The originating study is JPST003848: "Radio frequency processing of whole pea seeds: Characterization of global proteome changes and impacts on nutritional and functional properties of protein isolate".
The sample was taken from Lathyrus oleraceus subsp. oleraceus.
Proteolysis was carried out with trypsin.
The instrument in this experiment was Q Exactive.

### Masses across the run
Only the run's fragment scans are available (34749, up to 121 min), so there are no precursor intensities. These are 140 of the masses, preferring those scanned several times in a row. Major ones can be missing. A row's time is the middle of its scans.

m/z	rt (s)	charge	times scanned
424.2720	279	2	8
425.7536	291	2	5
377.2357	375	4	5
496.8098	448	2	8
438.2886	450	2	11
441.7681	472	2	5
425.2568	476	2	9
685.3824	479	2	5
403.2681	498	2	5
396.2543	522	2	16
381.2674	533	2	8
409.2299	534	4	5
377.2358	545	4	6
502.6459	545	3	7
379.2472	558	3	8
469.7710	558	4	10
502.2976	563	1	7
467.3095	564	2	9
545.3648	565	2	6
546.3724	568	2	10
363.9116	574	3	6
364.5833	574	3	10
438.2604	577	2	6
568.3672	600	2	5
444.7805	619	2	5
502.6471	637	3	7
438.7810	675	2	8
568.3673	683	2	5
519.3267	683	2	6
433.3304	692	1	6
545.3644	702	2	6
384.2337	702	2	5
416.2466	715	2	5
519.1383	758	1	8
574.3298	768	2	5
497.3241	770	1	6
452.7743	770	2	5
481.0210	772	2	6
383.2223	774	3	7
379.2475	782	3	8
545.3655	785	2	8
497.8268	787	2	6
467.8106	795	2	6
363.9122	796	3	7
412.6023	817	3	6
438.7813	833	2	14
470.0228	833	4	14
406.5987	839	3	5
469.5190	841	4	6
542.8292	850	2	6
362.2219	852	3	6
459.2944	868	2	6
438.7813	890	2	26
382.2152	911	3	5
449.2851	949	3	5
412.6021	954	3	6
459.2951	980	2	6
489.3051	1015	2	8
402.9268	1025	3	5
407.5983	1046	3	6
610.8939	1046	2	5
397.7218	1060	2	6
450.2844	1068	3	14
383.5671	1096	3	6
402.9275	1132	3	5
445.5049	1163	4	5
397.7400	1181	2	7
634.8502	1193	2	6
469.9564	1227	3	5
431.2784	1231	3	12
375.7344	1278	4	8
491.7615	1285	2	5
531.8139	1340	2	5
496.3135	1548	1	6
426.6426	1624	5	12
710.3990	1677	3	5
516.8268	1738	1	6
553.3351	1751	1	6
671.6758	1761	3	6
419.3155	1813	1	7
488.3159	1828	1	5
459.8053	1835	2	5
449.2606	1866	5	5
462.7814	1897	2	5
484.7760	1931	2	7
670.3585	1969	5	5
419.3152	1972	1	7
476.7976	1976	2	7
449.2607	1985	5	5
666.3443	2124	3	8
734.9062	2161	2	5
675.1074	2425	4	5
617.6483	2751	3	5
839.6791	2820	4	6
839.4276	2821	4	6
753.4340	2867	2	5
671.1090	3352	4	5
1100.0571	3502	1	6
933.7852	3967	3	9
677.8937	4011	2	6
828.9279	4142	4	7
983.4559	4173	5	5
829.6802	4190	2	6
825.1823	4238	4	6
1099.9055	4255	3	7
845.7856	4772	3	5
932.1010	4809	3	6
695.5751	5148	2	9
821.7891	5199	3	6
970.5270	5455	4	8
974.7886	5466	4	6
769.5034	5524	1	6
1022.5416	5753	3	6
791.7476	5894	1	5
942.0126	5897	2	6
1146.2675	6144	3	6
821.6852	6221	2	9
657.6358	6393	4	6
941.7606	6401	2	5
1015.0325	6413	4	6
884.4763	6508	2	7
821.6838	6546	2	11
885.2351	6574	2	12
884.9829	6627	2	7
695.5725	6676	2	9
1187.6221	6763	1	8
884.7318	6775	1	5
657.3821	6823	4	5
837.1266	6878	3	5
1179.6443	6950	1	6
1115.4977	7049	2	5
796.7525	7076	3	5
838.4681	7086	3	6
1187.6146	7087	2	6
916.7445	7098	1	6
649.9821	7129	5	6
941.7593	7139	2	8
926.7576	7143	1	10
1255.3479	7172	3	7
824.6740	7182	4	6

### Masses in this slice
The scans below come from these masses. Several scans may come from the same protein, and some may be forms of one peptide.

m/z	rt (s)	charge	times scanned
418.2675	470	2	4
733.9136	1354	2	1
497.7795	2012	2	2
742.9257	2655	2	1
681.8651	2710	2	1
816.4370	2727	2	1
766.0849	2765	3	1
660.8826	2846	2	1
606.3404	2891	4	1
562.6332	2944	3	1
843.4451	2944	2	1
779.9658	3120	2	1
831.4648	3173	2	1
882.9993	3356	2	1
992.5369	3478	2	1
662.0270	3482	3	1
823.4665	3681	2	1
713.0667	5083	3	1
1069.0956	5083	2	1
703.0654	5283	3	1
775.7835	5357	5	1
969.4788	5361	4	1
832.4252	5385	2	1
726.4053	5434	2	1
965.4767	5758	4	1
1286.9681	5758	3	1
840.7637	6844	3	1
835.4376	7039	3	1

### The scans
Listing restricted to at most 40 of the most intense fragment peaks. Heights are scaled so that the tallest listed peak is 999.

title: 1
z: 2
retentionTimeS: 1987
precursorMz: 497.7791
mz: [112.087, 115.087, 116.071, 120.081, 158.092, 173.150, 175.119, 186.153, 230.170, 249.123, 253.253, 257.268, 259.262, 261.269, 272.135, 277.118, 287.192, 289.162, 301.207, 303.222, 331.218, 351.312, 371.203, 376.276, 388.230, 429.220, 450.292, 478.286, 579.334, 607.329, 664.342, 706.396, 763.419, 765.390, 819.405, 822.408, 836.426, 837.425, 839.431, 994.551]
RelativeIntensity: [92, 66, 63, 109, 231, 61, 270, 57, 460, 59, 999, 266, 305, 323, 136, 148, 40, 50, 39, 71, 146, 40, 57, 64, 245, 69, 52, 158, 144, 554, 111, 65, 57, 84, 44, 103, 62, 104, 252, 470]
Ions assigned: y1 at 175.119, y3 at 289.162, y4 at 388.230, y6 at 664.342, b1 at 331.218, b2 at 478.286, b3 at 607.329, b4 at 706.396, b5 at 763.419, y1-NH3 at 158.092, y3-NH3 at 272.135, y4-NH3 at 371.203, a1 at 303.222, a2 at 450.292, a3 at 579.334, precursor at 994.551, immonium R-NH3 at 112.087, immonium F at 120.081, whole tag at 230.170
Ranking: {"[TMT6plex]-TFEVGGR": "99%"}
From: 4-hydroxy-tetrahydrodipicolinate reductase (KIW84_042735, A0A9D4XFA7)

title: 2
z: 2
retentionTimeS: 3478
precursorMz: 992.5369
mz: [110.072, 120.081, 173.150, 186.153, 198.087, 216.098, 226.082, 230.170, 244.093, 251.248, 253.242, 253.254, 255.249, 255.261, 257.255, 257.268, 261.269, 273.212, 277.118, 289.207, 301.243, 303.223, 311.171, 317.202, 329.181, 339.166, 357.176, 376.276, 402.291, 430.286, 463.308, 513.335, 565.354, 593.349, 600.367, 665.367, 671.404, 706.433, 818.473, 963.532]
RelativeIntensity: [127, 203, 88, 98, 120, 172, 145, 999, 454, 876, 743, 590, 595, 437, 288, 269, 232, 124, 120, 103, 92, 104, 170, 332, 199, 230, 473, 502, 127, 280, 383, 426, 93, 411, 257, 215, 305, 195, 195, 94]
Ions assigned: y1 at 376.276, y2 at 463.308, y4 at 665.367, b1 at 317.202, b2 at 430.286, b3 at 593.349, b4 at 706.433, b6 at 963.532, a1 at 289.207, a2 at 402.291, a3 at 565.354, internal LQD at 357.176, whole tag at 230.170
Ranking: {"[TMT6plex]-SIYLQELQDSDSK[TMT6plex]": "99%"}
From: Uncharacterized protein (KIW84_057455, A0A9D4X3C7)

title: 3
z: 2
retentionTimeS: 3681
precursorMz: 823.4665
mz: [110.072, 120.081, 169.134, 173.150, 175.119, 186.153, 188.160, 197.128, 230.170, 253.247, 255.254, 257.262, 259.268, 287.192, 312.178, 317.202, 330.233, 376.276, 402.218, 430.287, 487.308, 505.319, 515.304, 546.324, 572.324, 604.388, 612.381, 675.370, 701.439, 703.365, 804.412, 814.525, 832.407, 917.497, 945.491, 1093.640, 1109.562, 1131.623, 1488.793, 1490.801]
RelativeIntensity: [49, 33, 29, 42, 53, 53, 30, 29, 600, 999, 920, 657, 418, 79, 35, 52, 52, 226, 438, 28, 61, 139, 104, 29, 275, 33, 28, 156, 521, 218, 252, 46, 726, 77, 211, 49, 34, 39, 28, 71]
Ions assigned: y1 at 376.276, y2 at 505.319, y3 at 604.388, y4 at 701.439, y5 at 814.525, y8 at 1131.623, b1 at 287.192, b2 at 402.218, b3 at 515.304, b4 at 572.324, b5 at 703.365, b6 at 832.407, b7 at 945.491, a3 at 487.308, a5 at 675.370, a6 at 804.412, a7 at 917.497, whole tag at 230.170
Ranking: {"[TMT6plex]-GDLGMEIPVEK[TMT6plex]": "99%"}
From: Pyruvate kinase (KIW84_011328, A0A9D4YNY4)

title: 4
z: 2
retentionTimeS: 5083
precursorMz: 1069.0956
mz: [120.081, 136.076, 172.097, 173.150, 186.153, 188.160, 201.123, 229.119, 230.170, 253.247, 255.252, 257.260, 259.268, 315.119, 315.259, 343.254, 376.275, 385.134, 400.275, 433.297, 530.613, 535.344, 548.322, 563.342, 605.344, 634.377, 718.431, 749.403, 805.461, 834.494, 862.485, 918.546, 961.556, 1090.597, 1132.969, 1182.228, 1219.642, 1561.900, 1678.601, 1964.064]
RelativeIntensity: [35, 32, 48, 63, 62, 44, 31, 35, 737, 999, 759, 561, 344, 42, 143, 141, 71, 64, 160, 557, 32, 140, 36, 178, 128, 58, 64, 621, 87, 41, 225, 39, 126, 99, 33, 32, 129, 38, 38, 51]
Ions assigned: y1 at 376.275, y2 at 433.297, y3 at 548.322, y4 at 605.344, y5 at 718.431, y6 at 805.461, y7 at 918.546, b1 at 343.254, b2 at 400.275, b3 at 563.342, b4 at 634.377, b5 at 749.403, b6 at 862.485, b7 at 961.556, b8 at 1090.597, b9 at 1219.642, a1 at 315.259, a3 at 535.344, a6 at 834.494, internal LS at 201.123, internal DL at 229.119, immonium Y at 136.076, whole tag at 230.170
Ranking: {"[TMT6plex]-LGYADLVEELSLGDGK[TMT6plex]": "99%"}
From: T-complex protein 1 subunit delta (KIW84_070236, A0A9D4VFP7)

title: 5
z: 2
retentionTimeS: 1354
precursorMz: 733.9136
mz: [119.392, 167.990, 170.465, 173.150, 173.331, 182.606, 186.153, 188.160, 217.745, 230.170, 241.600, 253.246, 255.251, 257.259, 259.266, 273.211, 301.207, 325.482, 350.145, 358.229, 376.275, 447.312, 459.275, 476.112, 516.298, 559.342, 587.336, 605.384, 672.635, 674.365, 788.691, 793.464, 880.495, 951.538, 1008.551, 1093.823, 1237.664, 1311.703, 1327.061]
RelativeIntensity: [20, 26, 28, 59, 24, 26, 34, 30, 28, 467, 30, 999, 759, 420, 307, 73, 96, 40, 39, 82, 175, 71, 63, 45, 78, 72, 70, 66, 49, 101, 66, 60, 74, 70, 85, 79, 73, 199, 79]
Ions assigned: y1 at 376.275, y2 at 447.312, y4 at 605.384, y6 at 793.464, y7 at 880.495, y8 at 951.538, y9 at 1008.551, b1 at 301.207, b2 at 358.229, b3 at 459.275, b4 at 516.298, b5 at 587.336, b6 at 674.365, a1 at 273.211, a5 at 559.342, whole tag at 230.170
Ranking: {"[TMT6plex]-AGTGASTSGTAK[TMT6plex]": "99%"}
From: 26S proteasome non-ATPase regulatory subunit 2 homolog (KIW84_073756, A0A9D4VQC8)

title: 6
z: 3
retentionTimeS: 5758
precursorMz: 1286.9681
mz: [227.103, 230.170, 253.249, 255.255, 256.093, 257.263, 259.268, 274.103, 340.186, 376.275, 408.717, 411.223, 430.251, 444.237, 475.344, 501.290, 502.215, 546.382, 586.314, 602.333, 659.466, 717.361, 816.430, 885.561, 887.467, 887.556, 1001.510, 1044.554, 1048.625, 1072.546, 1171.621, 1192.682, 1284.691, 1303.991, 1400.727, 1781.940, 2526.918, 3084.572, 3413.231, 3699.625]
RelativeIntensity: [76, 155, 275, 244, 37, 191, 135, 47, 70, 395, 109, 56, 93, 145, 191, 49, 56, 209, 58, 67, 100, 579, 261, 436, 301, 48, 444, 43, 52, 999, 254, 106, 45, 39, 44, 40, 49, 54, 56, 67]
Ions assigned: y1 at 376.275, y2 at 475.344, y3 at 546.382, y4 at 659.466, y6 at 885.561, y7 at 1048.625, y9 at 1192.682, b2 at 430.251, b3 at 501.290, b4 at 602.333, b5 at 717.361, b6 at 816.430, b7 at 887.467, b8 at 1001.510, b9 at 1072.546, b10 at 1171.621, b11 at 1284.691, a9 at 1044.554, internal PE at 227.103, internal DGT-H2O at 256.093, internal DGT at 274.103, internal PEL at 340.186, internal PELA at 411.223, whole tag at 230.170
Ranking: {"[+229.1629]-AEATDVANAVLDGTDC[+45.9877]VMLSGESAAGSYPELAVK[+229.1629]": "90%"}
From: Pyruvate kinase (KIW84_011328, A0A9D4YNY4)

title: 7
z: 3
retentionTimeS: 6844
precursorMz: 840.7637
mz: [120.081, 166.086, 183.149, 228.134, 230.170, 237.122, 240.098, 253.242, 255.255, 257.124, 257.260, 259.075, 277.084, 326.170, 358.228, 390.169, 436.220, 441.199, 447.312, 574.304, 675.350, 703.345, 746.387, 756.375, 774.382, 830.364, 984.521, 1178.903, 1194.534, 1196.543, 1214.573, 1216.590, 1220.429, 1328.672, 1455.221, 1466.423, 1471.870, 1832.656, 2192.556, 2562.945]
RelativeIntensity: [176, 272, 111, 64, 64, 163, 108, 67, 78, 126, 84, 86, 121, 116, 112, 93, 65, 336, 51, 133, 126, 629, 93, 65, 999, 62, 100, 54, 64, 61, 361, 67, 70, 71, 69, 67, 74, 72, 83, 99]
Ions assigned: y1 at 166.086, y2 at 237.122, b1 at 358.228, b3 at 574.304, b4 at 703.345, b5 at 774.382, b7 at 984.521, b9 at 1214.573, b5-H2O at 756.375, a4 at 675.350, a5 at 746.387, internal VQ at 228.134, internal QQ at 257.124, internal M[Oxidation]E-H2O at 259.075, internal M[Oxidation]E at 277.084, internal PID at 326.170, internal LM[Oxidation]E at 390.169, internal PIDD at 441.199, immonium F at 120.081, whole tag at 230.170
Ranking: {"[TMT6plex]-QSEEAPIDDLM[Oxidation]ELVQQIVAF": "90%"}
From: 26S proteasome non-ATPase regulatory subunit 2 homolog (KIW84_073756, A0A9D4VQC8)

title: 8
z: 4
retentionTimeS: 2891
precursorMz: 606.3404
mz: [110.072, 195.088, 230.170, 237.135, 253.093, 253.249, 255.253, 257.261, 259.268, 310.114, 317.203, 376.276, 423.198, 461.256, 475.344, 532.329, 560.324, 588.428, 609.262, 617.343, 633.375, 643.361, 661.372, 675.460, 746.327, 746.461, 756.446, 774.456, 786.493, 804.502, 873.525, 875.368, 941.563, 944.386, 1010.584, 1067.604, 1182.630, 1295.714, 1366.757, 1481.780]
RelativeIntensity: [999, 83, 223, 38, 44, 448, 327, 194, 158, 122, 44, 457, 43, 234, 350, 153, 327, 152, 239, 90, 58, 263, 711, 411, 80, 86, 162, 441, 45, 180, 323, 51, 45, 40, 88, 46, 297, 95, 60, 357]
Ions assigned: y1 at 376.276, y2 at 475.344, y3 at 588.428, y4 at 675.460, y5 at 804.502, y6 at 941.563, b1 at 317.203, b3 at 461.256, b4 at 560.324, b5 at 661.372, b6 at 774.456, b7 at 873.525, b8 at 1010.584, b9 at 1067.604, b10 at 1182.630, b11 at 1295.714, b12 at 1366.757, b13 at 1481.780, y5-H2O at 786.493, b5-H2O at 643.361, b6-H2O at 756.446, a4 at 532.329, a5 at 633.375, a6 at 746.461, internal HG at 195.088, internal VH at 237.135, internal DH at 253.093, internal HGD at 310.114, internal HGDL at 423.198, immonium H at 110.072, whole tag at 230.170
Ranking: {"[TMT6plex]-SSGVTLVHGDLADHESLVK[TMT6plex]": "99%"}
From: Phenylcoumaran benzylic ether reductase Betv6 (KIW84_024590, A0A9D5BCX8)

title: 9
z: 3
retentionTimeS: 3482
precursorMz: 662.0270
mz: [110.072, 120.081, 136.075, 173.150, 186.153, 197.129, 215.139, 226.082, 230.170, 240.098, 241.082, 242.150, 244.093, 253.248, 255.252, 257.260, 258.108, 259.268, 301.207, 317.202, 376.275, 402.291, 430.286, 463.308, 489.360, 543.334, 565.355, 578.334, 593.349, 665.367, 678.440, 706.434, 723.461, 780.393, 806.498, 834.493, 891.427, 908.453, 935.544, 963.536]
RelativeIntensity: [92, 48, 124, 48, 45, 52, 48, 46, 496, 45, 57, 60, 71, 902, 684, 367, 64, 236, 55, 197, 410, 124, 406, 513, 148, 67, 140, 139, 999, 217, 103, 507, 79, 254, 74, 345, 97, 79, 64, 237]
The same neutral mass as scan 2, in a different charge state and at about the same time. The peaks in common include scan 2's b1, b2, b3, b4, b6, y1, y2 and y4.
Ions assigned: y1 at 376.275, y2 at 463.308, y3 at 578.334, y4 at 665.367, y5 at 780.393, y6 at 908.453, b1 at 317.202, b2 at 430.286, b3 at 593.349, b4 at 706.434, b5 at 834.493, b6 at 963.536, y6-NH3 at 891.427, a2 at 402.291, a3 at 565.355, a4 at 678.440, a5 at 806.498, a6 at 935.544, internal QE-H2O at 240.098, internal LQ at 242.150, internal QD at 244.093, internal QE at 258.108, immonium Y at 136.075, whole tag at 230.170
Ranking: {"[TMT6plex]-SIYLQELQDSDSK[TMT6plex]": "99%"}
From: Uncharacterized protein (KIW84_057455, A0A9D4X3C7)

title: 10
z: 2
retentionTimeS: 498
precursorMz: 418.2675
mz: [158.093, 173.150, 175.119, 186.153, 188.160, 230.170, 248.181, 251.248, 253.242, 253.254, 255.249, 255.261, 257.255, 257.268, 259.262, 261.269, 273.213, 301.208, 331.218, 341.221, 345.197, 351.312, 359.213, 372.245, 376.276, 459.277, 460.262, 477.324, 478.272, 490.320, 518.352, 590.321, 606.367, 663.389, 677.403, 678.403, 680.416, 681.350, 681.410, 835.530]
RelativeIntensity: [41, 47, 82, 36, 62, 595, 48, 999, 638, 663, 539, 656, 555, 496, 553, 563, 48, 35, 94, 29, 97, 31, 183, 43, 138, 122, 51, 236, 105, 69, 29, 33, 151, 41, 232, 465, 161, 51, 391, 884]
Ions assigned: -
Ranking: no reliable match

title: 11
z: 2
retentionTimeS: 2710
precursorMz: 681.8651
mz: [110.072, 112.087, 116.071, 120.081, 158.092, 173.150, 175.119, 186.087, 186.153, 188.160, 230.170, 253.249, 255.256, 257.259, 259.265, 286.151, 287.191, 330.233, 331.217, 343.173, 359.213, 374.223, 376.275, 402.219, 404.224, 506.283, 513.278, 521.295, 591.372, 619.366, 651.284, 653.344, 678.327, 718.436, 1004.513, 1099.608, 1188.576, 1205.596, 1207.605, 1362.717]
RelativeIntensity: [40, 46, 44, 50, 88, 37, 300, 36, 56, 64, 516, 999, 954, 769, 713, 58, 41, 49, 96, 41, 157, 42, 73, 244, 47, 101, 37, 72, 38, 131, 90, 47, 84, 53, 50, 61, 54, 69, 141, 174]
Ions assigned: y1 at 175.119, y9 at 1004.513, b1 at 359.213, b2 at 506.283, b3 at 619.366, b4 at 718.436, y1-NH3 at 158.092, a1 at 331.217, a3 at 591.372, precursor at 1362.717, immonium R-NH3 at 112.087, immonium F at 120.081, whole tag at 230.170
Ranking: {"[TMT6plex]-EFLVNGPSDR": "99%"}
From: 4-hydroxy-tetrahydrodipicolinate reductase (KIW84_042735, A0A9D4XFA7)

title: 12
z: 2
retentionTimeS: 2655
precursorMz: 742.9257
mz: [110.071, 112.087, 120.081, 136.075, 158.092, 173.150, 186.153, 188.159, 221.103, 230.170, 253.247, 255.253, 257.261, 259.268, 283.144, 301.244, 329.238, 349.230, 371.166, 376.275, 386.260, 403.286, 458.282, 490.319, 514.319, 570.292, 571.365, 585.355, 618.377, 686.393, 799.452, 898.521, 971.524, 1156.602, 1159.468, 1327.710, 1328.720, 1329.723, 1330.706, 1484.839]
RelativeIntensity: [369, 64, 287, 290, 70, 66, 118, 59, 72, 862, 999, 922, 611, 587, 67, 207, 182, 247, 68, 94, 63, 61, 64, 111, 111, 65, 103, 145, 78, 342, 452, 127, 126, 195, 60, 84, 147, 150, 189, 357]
Ions assigned: y7 at 686.393, y10 at 971.524, y12 at 1156.602, b1 at 329.238, b2 at 386.260, b3 at 514.319, b4 at 585.355, b6 at 799.452, b7 at 898.521, y1-NH3 at 158.092, y6-NH3 at 570.292, a1 at 301.244, precursor at 1484.839, immonium R-NH3 at 112.087, whole tag at 230.170
Ranking: {"[TMT6plex]-VGQAVDVVGQAGR": "99%"}
From: 26S proteasome non-ATPase regulatory subunit 2 homolog (KIW84_073756, A0A9D4VQC8)

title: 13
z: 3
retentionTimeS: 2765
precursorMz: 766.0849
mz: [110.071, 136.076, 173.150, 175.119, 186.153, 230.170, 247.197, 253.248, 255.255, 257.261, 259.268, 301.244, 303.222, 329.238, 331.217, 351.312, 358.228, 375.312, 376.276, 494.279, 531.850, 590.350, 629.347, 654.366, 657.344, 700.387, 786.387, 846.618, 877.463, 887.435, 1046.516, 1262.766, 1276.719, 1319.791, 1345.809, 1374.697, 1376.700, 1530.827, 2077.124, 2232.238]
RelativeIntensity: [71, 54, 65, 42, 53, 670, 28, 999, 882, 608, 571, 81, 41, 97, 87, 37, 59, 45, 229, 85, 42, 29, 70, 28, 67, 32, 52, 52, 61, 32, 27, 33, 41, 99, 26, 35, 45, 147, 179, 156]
Ions assigned: y1 at 376.276, y3 at 846.618, y5(2+) at 531.850, y7 at 1262.766, b1 at 331.217, b2 at 494.279, b3 at 657.344, b4 at 786.387, b5 at 887.435, y8-CH4SO at 1345.809, a1 at 303.222, a3 at 629.347, immonium Y at 136.076, whole tag at 230.170
Ranking: {"[TMT6plex]-TYYETM[Oxidation]AESELK[TMT6plex]K[TMT6plex]": "90%"}
From: 26S proteasome non-ATPase regulatory subunit 2 homolog (KIW84_073756, A0A9D4VQC8)

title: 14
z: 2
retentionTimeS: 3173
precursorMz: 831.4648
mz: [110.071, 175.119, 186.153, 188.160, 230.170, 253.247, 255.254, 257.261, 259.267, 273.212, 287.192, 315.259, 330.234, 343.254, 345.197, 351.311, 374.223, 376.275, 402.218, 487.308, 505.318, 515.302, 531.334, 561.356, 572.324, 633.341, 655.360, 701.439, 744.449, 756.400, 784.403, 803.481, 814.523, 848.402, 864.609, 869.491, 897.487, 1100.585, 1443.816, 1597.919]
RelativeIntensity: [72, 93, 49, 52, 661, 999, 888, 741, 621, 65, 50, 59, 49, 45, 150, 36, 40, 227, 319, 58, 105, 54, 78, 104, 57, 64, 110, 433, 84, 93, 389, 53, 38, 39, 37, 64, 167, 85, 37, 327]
Against scan 3, this peptide measures about 16.00 Da heavier. Recurring here: scan 3's b1, b2, b3, b4, y1, y2, y4 and y5. Moved by the same mass: that scan's b6 to 848.402.
Ions assigned: y1 at 376.275, y2 at 505.318, y4 at 701.439, y5 at 814.523, b1 at 287.192, b2 at 402.218, b3 at 515.302, b4 at 572.324, b6 at 848.402, b5-CH4SO at 655.360, b6-CH4SO at 784.403, b7-CH4SO at 897.487, a2 at 374.223, a3 at 487.308, whole tag at 230.170
Ranking: {"[TMT6plex]-GDLGM[Oxidation]EIPVEK[TMT6plex]": "99%"}
From: Pyruvate kinase (KIW84_011328, A0A9D4YNY4)

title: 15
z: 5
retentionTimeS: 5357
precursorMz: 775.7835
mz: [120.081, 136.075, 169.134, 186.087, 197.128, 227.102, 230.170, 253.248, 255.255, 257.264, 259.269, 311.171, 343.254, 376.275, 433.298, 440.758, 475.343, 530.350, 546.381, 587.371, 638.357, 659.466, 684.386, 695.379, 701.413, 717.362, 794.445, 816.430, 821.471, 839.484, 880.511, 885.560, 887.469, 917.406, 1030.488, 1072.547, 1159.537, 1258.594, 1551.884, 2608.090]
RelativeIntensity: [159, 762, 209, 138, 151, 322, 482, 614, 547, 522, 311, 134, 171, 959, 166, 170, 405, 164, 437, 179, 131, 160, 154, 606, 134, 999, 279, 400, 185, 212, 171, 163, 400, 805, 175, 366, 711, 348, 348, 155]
Against scan 6, the neutral mass is about 16.00 Da heavier. Recurring here: that scan's b6, b7, b9, y1, y2, y3, y4 and y6.
Ions assigned: y1 at 376.275, y2 at 475.343, y3 at 546.381, y4 at 659.466, y6 at 885.560, b5 at 717.362, b6 at 816.430, b7 at 887.469, b9 at 1072.547, internal AN at 186.087, internal PE at 227.102, immonium Y at 136.075, whole tag at 230.170
Ranking: {"[+229.1629]-AEATDVANAVLDGTDC[+45.9877]VM[+15.9949]LSGESAAGSYPELAVK[+229.1629]": "90%"}
From: Pyruvate kinase (KIW84_011328, A0A9D4YNY4)

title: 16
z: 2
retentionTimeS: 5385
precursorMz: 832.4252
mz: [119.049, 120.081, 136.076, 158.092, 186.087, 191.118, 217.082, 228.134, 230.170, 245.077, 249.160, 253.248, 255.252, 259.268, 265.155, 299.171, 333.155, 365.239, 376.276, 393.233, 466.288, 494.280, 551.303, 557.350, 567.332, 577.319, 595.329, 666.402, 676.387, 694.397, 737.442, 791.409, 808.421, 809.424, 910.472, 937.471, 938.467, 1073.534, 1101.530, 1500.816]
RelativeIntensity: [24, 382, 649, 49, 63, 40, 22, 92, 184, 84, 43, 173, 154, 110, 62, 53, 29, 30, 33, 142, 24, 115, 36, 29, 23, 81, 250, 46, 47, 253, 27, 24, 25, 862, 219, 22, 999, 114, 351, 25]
Ions assigned: y2 at 265.155, b1 at 393.233, b2 at 494.280, b3 at 595.329, b4 at 694.397, b5 at 809.424, b6 at 938.467, b7 at 1101.530, b3-H2O at 577.319, b4-H2O at 676.387, b5-H2O at 791.409, a1 at 365.239, a2 at 466.288, a3 at 567.332, a4 at 666.402, a6 at 910.472, a7 at 1073.534, internal NA-CO at 158.092, internal NA at 186.087, internal DE-CO at 217.082, internal LN at 228.134, internal DE at 245.077, internal LNA at 299.171, internal NAF at 333.155, immonium F at 120.081, immonium Y at 136.076, whole tag at 230.170
Ranking: {"[TMT6plex]-YTTVDEYLNAFV": "99%"}
From: Phenylcoumaran benzylic ether reductase Betv6 (KIW84_024590, A0A9D5BCX8)

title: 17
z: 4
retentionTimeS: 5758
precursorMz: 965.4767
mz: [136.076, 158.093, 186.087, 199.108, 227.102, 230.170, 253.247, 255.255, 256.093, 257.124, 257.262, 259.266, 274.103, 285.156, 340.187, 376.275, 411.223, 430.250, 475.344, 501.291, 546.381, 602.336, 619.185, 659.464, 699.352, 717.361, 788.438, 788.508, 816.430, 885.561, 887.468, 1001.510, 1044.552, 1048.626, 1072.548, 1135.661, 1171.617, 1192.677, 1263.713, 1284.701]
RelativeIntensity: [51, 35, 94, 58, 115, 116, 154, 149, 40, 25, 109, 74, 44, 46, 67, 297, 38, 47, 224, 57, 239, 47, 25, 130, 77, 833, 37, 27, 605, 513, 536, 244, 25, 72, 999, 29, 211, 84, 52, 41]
The same neutral mass as scan 6, at another charge and at about the same time. Recurring here: that scan's b11, y1, y2, y3, y4, y6, y7 and y9.
Ions assigned: y1 at 376.275, y2 at 475.344, y3 at 546.381, y4 at 659.464, y5 at 788.508, y6 at 885.561, y7 at 1048.626, y8 at 1135.661, y9 at 1192.677, y10 at 1263.713, b2 at 430.250, b3 at 501.291, b4 at 602.336, b5 at 717.361, b6 at 816.430, b7 at 887.468, b8 at 1001.510, b9 at 1072.548, b10 at 1171.617, b11 at 1284.701, b5-H2O at 699.352, a6 at 788.438, a9 at 1044.552, internal AN-CO at 158.093, internal AN at 186.087, internal PE-CO at 199.108, internal PE at 227.102, internal DGT-H2O at 256.093, internal ANA at 257.124, internal DGT at 274.103, internal VAN at 285.156, internal PEL at 340.187, internal PELA at 411.223, immonium Y at 136.076, whole tag at 230.170
Ranking: {"[+229.1629]-AEATDVANAVLDGTDC[+45.9877]VMLSGESAAGSYPELAVK[+229.1629]": "90%"}
From: Pyruvate kinase (KIW84_011328, A0A9D4YNY4)

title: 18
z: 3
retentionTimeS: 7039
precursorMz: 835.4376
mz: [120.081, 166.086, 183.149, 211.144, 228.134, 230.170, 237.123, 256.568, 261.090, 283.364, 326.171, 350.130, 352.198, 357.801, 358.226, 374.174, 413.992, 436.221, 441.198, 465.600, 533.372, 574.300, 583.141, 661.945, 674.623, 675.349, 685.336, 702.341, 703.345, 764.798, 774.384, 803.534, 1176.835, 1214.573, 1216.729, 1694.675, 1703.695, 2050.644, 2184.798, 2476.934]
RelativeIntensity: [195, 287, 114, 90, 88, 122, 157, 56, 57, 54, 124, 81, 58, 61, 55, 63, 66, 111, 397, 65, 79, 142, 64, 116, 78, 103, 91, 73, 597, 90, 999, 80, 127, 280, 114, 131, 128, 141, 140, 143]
Compared with scan 7, this peptide measures about 15.98 Da lighter. The peaks in common include scan 7's b1, b3, b4, b5, b9, y1 and y2.
Ions assigned: y1 at 166.086, y2 at 237.123, b1 at 358.226, b3 at 574.300, b4 at 703.345, b5 at 774.384, b9 at 1214.573, b4-H2O at 685.336, a4 at 675.349, internal PI-CO at 183.149, internal PI at 211.144, internal VQ at 228.134, internal ME at 261.090, internal PID at 326.171, internal LME at 374.174, internal PIDD at 441.198, immonium F at 120.081, whole tag at 230.170
Ranking: {"[TMT6plex]-QSEEAPIDDLMELVQQIVAF": "90%"}
From: 26S proteasome non-ATPase regulatory subunit 2 homolog (KIW84_073756, A0A9D4VQC8)

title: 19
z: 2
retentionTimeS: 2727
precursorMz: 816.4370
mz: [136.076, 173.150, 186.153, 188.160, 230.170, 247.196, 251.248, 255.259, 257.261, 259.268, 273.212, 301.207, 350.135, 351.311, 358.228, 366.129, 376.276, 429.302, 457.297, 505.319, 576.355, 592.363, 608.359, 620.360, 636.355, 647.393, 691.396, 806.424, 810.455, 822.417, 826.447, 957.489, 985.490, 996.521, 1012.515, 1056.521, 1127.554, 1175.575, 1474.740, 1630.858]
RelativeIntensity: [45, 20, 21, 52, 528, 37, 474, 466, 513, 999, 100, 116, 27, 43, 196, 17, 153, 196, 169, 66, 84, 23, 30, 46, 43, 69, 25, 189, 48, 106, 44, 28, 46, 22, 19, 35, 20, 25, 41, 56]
Ions assigned: -
Ranking: no reliable match

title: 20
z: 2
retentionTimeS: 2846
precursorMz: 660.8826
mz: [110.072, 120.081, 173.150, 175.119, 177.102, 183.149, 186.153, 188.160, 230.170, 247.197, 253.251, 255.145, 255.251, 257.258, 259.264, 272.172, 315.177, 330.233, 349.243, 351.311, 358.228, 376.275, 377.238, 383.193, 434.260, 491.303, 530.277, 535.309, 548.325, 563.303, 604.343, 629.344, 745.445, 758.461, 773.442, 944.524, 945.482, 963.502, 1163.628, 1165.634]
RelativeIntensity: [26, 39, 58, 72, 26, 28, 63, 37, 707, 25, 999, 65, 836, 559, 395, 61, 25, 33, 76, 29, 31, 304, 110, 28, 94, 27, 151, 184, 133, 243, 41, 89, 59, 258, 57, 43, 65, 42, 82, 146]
Ions assigned: y1 at 376.275, y2 at 491.303, y3 at 548.325, y5 at 758.461, y7 at 944.524, b1 at 377.238, b2 at 434.260, b3 at 563.303, b5 at 773.442, b7 at 945.482, a1 at 349.243, a3 at 535.309, a5 at 745.445, internal PIGD at 383.193, immonium F at 120.081, whole tag at 230.170
Ranking: {"[TMT6plex]-FGEPIGDK[TMT6plex]": "99%"}
From: CAF17 C-terminal domain-containing protein (KIW84_012080, A0A9D5GW63)

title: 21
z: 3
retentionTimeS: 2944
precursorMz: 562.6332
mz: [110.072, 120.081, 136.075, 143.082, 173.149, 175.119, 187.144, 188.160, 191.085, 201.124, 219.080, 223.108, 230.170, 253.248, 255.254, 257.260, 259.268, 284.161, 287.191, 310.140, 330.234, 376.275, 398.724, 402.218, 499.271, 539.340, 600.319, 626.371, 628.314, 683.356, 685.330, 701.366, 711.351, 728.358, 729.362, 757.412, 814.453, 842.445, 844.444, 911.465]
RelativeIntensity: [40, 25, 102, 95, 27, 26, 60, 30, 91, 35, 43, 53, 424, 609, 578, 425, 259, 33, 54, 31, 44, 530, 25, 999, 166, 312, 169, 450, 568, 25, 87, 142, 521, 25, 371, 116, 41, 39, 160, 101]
Ions assigned: y1 at 376.275, y2 at 539.340, y3 at 626.371, y4 at 757.412, y5 at 844.444, b1 at 287.191, b2 at 402.218, b3 at 499.271, b4 at 628.314, b5 at 729.362, b6 at 842.445, b5-H2O at 711.351, b7-H2O at 911.465, a4 at 600.319, a5 at 701.366, a6 at 814.453, internal SM-CO at 191.085, internal IS at 201.124, internal SM at 219.080, immonium Y at 136.075, whole tag at 230.170
Ranking: {"[TMT6plex]-GDPETISMSYK[TMT6plex]": "99%"}
From: Pyruvate kinase (KIW84_011328, A0A9D4YNY4)

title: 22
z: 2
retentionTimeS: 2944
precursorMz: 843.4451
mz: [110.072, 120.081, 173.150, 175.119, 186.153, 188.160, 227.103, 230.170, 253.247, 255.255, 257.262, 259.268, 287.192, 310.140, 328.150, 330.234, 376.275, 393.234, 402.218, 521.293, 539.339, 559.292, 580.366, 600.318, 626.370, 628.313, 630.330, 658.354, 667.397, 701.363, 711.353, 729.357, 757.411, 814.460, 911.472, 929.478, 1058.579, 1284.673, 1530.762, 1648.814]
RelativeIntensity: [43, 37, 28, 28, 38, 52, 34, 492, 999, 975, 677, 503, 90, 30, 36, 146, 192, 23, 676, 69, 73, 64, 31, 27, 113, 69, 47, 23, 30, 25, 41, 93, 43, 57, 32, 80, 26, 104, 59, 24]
Same neutral mass as scan 21, at another charge and at about the same time. Shared peaks include scan 21's b1, b2, b4, b5, y1, y2, y3 and y4.
Ions assigned: y1 at 376.275, y2 at 539.339, y3 at 626.370, y4 at 757.411, y7 at 1058.579, y9 at 1284.673, b1 at 287.192, b2 at 402.218, b4 at 628.313, b5 at 729.357, b7 at 929.478, b5-H2O at 711.353, b7-H2O at 911.472, a4 at 600.318, a5 at 701.363, internal PET-H2O at 310.140, internal PET at 328.150, whole tag at 230.170
Ranking: {"[TMT6plex]-GDPETISMSYK[TMT6plex]": "99%"}
From: Pyruvate kinase (KIW84_011328, A0A9D4YNY4)

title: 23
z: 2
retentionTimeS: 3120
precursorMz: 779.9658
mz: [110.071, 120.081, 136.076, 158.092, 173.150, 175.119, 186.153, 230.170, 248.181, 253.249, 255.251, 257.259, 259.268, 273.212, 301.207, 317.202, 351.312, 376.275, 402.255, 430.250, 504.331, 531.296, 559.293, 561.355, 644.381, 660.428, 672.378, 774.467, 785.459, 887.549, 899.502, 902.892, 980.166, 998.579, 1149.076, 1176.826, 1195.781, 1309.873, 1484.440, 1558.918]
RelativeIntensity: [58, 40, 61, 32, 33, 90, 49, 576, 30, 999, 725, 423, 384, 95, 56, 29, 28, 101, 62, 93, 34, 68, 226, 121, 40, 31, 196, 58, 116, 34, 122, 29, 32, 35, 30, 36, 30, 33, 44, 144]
Ions assigned: y1 at 376.275, y2 at 504.331, y3 at 561.355, y4 at 660.428, y5 at 774.467, y6 at 887.549, b1 at 301.207, b2 at 430.250, b3 at 559.293, b4 at 672.378, b5 at 785.459, b6 at 899.502, b7 at 998.579, a1 at 273.212, a2 at 402.255, a3 at 531.296, a4 at 644.381, precursor at 1558.918, whole tag at 230.170
Ranking: {"[TMT6plex]-AEELINVGQK[TMT6plex]": "99%"}
From: Eukaryotic translation initiation factor 3 subunit A (KIW84_031807, A0A9D4XU20)

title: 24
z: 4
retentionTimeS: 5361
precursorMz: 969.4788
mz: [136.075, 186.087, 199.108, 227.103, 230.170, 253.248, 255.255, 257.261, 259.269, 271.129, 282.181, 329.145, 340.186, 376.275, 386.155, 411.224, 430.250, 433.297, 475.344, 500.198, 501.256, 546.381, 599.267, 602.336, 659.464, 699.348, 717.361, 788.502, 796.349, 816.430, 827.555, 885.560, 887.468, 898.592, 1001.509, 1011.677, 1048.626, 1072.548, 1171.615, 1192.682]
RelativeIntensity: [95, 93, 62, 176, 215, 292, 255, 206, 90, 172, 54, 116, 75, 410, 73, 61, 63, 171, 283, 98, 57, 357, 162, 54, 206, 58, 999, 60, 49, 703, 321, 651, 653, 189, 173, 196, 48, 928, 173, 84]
Same neutral mass as scan 15, at another charge and at about the same time. Recurring here: that scan's b6, b7, b9, y1, y2, y3, y4 and y6.
Ions assigned: y1 at 376.275, y2 at 475.344, y3 at 546.381, y4 at 659.464, y5 at 788.502, y6 at 885.560, y7 at 1048.626, y9 at 1192.682, b2 at 430.250, b4 at 602.336, b5 at 717.361, b6 at 816.430, b7 at 887.468, b8 at 1001.509, b9 at 1072.548, b10 at 1171.615, b5-H2O at 699.348, internal AN at 186.087, internal PE-CO at 199.108, internal PE at 227.103, internal PEL at 340.186, internal PELA at 411.224, immonium Y at 136.075, whole tag at 230.170
Ranking: {"[+229.1629]-AEATDVANAVLDGTDC[+45.9877]VM[+15.9949]LSGESAAGSYPELAVK[+229.1629]": "90%"}
From: Pyruvate kinase (KIW84_011328, A0A9D4YNY4)

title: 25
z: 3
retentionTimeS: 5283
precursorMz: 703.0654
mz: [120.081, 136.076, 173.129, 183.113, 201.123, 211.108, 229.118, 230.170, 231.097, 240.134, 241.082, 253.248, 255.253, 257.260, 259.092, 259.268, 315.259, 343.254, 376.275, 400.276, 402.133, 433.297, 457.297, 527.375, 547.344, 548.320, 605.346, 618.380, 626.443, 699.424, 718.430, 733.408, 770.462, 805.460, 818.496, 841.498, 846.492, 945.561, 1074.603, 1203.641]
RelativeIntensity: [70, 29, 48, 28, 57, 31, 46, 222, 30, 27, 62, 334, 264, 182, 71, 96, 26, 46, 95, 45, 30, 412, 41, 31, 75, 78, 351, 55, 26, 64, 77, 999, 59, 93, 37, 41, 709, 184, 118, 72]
Ions assigned: y1 at 376.275, y2 at 433.297, y3 at 548.320, y4 at 605.346, y5 at 718.430, y6 at 805.460, b1 at 343.254, b2 at 400.276, b3 at 547.344, b4 at 618.380, b5 at 733.408, b6 at 846.492, b7 at 945.561, b8 at 1074.603, b9 at 1203.641, a1 at 315.259, a6 at 818.496, internal SL-CO at 173.129, internal SL-H2O at 183.113, internal SL at 201.123, internal DL at 229.118, internal EE-CO at 231.097, internal EE-H2O at 241.082, internal EE at 259.092, immonium F at 120.081, whole tag at 230.170
Ranking: {"[TMT6plex]-LGFADLVEEVSLGDGK[TMT6plex]": "99%"}
From: a variant or close relative of T-complex protein 1 subunit delta (KIW84_070236, A0A9D4VFP7)

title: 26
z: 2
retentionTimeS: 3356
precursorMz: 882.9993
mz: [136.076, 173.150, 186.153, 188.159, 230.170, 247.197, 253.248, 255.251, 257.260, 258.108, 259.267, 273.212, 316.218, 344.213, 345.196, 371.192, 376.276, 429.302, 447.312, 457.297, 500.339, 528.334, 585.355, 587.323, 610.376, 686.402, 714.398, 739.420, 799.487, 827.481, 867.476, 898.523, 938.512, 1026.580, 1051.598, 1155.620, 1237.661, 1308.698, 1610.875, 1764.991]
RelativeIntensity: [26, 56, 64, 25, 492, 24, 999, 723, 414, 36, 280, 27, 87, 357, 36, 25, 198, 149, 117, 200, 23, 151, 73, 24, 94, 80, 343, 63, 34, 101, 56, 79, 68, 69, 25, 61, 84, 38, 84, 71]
Ions assigned: y1 at 376.276, y2 at 447.312, y3 at 610.376, y4 at 739.420, y5 at 867.476, y6 at 938.512, y7 at 1051.598, y9 at 1237.661, y10 at 1308.698, b1 at 344.213, b2 at 457.297, b3 at 528.334, b4 at 585.355, b5 at 714.398, b6 at 827.481, b7 at 898.523, b8 at 1026.580, b9 at 1155.620, a1 at 316.218, a2 at 429.302, a3 at 500.339, a5 at 686.402, a6 at 799.487, precursor at 1764.991, internal QE at 258.108, internal LAGE at 371.192, immonium Y at 136.076, whole tag at 230.170
Ranking: {"[TMT6plex]-NLAGEIAQEYAK[TMT6plex]": "99%"}
From: 26S proteasome non-ATPase regulatory subunit 2 homolog (KIW84_073756, A0A9D4VQC8)

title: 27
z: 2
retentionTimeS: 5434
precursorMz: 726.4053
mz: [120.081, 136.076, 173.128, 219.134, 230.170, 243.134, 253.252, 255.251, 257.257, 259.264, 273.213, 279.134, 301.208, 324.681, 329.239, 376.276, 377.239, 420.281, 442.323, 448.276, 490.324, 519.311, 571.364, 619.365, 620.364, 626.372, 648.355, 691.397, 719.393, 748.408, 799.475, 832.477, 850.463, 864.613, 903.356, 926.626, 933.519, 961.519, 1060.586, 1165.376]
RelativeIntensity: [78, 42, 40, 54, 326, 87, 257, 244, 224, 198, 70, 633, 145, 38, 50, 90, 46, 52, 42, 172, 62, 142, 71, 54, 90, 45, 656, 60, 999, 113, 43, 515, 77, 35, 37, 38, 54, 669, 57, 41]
Ions assigned: y2 at 279.134, b1 at 301.208, b2 at 448.276, b3 at 519.311, b4 at 648.355, b5 at 719.393, b6 at 832.477, b7 at 961.519, b8 at 1060.586, a1 at 273.213, a2 at 420.281, a4 at 620.364, a5 at 691.397, a7 at 933.519, internal LE at 243.134, immonium F at 120.081, immonium Y at 136.076, whole tag at 230.170
Ranking: {"[TMT6plex]-AFAEALEVIPY": "99%"}
From: T-complex protein 1 subunit delta (KIW84_070236, A0A9D4VFP7)

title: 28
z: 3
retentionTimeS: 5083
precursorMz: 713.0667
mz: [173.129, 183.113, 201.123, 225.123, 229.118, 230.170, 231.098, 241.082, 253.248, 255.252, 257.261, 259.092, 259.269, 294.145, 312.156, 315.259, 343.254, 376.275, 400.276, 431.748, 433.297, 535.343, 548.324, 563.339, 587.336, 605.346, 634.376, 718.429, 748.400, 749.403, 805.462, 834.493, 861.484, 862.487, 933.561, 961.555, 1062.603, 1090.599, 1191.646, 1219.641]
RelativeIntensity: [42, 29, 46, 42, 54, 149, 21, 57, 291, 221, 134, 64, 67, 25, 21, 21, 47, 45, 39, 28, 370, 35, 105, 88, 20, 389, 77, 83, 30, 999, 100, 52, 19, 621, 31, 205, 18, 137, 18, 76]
The same neutral mass as scan 4, in a different charge state and at about the same time. Shared peaks include scan 4's b8, b9, y1, y2, y3, y4, y5 and y6.
Ions assigned: y1 at 376.275, y2 at 433.297, y3 at 548.324, y4 at 605.346, y5 at 718.429, y6 at 805.462, b1 at 343.254, b2 at 400.276, b3 at 563.339, b4 at 634.376, b5 at 749.403, b6 at 862.487, b7 at 961.555, b8 at 1090.599, b9 at 1219.641, y4-H2O at 587.336, a1 at 315.259, a3 at 535.343, a6 at 834.493, a7 at 933.561, a8 at 1062.603, a9 at 1191.646, internal LS-CO at 173.129, internal LS-H2O at 183.113, internal LS at 201.123, internal DL at 229.118, internal EE-CO at 231.098, internal EE-H2O at 241.082, internal EE at 259.092, whole tag at 230.170
Ranking: {"[TMT6plex]-LGYADLVEELSLGDGK[TMT6plex]": "99%"}
From: T-complex protein 1 subunit delta (KIW84_070236, A0A9D4VFP7)

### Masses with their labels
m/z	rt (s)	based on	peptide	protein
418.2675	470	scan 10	unknown	-
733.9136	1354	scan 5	[TMT6plex]-AGTGASTSGTAK[TMT6plex]	26S proteasome non-ATPase regulatory subunit 2 homolog (A0A9D4VQC8)
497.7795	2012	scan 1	[TMT6plex]-TFEVGGR	4-hydroxy-tetrahydrodipicolinate reductase (A0A9D4XFA7)
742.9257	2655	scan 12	[TMT6plex]-VGQAVDVVGQAGR	26S proteasome non-ATPase regulatory subunit 2 homolog (A0A9D4VQC8)
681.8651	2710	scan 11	[TMT6plex]-EFLVNGPSDR	4-hydroxy-tetrahydrodipicolinate reductase (A0A9D4XFA7)
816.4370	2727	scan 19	unknown	-
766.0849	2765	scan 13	[TMT6plex]-TYYETM[Oxidation]AESELK[TMT6plex]K[TMT6plex]	26S proteasome non-ATPase regulatory subunit 2 homolog (A0A9D4VQC8)
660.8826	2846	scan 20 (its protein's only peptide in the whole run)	[TMT6plex]-FGEPIGDK[TMT6plex]	CAF17 C-terminal domain-containing protein (A0A9D5GW63) (rests on one peptide)
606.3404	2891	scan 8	[TMT6plex]-SSGVTLVHGDLADHESLVK[TMT6plex]	Phenylcoumaran benzylic ether reductase Betv6 (A0A9D5BCX8)
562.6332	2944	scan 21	[TMT6plex]-GDPETISMSYK[TMT6plex]	Pyruvate kinase (A0A9D4YNY4)
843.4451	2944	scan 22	[TMT6plex]-GDPETISMSYK[TMT6plex]	Pyruvate kinase (A0A9D4YNY4)
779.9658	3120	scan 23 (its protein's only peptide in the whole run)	[TMT6plex]-AEELINVGQK[TMT6plex]	Eukaryotic translation initiation factor 3 subunit A (A0A9D4XU20) (rests on one peptide)
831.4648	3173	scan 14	[TMT6plex]-GDLGM[Oxidation]EIPVEK[TMT6plex]	Pyruvate kinase (A0A9D4YNY4)
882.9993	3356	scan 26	[TMT6plex]-NLAGEIAQEYAK[TMT6plex]	26S proteasome non-ATPase regulatory subunit 2 homolog (A0A9D4VQC8)
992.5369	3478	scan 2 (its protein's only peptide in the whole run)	[TMT6plex]-SIYLQELQDSDSK[TMT6plex]	Uncharacterized protein (A0A9D4X3C7) (rests on one peptide)
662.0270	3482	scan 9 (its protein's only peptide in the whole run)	[TMT6plex]-SIYLQELQDSDSK[TMT6plex]	Uncharacterized protein (A0A9D4X3C7) (rests on one peptide)
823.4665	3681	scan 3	[TMT6plex]-GDLGMEIPVEK[TMT6plex]	Pyruvate kinase (A0A9D4YNY4)
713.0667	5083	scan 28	[TMT6plex]-LGYADLVEELSLGDGK[TMT6plex]	T-complex protein 1 subunit delta (A0A9D4VFP7)
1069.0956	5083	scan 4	[TMT6plex]-LGYADLVEELSLGDGK[TMT6plex]	T-complex protein 1 subunit delta (A0A9D4VFP7)
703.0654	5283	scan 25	[TMT6plex]-LGFADLVEEVSLGDGK[TMT6plex]	a variant or close relative of T-complex protein 1 subunit delta (A0A9D4VFP7)
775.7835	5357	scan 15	[+229.1629]-AEATDVANAVLDGTDC[+45.9877]VM[+15.9949]LSGESAAGSYPELAVK[+229.1629]	Pyruvate kinase (A0A9D4YNY4)
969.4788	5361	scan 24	[+229.1629]-AEATDVANAVLDGTDC[+45.9877]VM[+15.9949]LSGESAAGSYPELAVK[+229.1629]	Pyruvate kinase (A0A9D4YNY4)
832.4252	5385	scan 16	[TMT6plex]-YTTVDEYLNAFV	Phenylcoumaran benzylic ether reductase Betv6 (A0A9D5BCX8)
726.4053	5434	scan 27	[TMT6plex]-AFAEALEVIPY	T-complex protein 1 subunit delta (A0A9D4VFP7)
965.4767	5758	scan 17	[+229.1629]-AEATDVANAVLDGTDC[+45.9877]VMLSGESAAGSYPELAVK[+229.1629]	Pyruvate kinase (A0A9D4YNY4)
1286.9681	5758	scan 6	[+229.1629]-AEATDVANAVLDGTDC[+45.9877]VMLSGESAAGSYPELAVK[+229.1629]	Pyruvate kinase (A0A9D4YNY4)
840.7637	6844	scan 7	[TMT6plex]-QSEEAPIDDLM[Oxidation]ELVQQIVAF	26S proteasome non-ATPase regulatory subunit 2 homolog (A0A9D4VQC8)
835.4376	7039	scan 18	[TMT6plex]-QSEEAPIDDLMELVQQIVAF	26S proteasome non-ATPase regulatory subunit 2 homolog (A0A9D4VQC8)

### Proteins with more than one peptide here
- Scans 1 and 11: 2 peptides of 4-hydroxy-tetrahydrodipicolinate reductase (KIW84_042735, A0A9D4XFA7). These scans cover residues 110-126 of its 344 residues.
- Scans 3, 6, 14, 15, 17, 21, 22 and 24: 3 peptides of Pyruvate kinase (KIW84_011328, A0A9D4YNY4). These scans cover residues 119-129, 265-275 and 313-346 of its 510 residues.
- Scans 4, 25, 27 and 28: 3 peptides of T-complex protein 1 subunit delta (KIW84_070236, A0A9D4VFP7) or of its close relatives.
- Scans 5, 7, 12, 13, 18 and 26: 5 peptides of 26S proteasome non-ATPase regulatory subunit 2 homolog (KIW84_073756, A0A9D4VQC8). These scans cover residues 8-19, 96-108, 151-162, 164-183 and 823-835 of its 886 residues.
- Scans 8 and 16: 2 peptides of Phenylcoumaran benzylic ether reductase Betv6 (KIW84_024590, A0A9D5BCX8). These scans cover residues 54-72 and 297-308 of its 308 residues.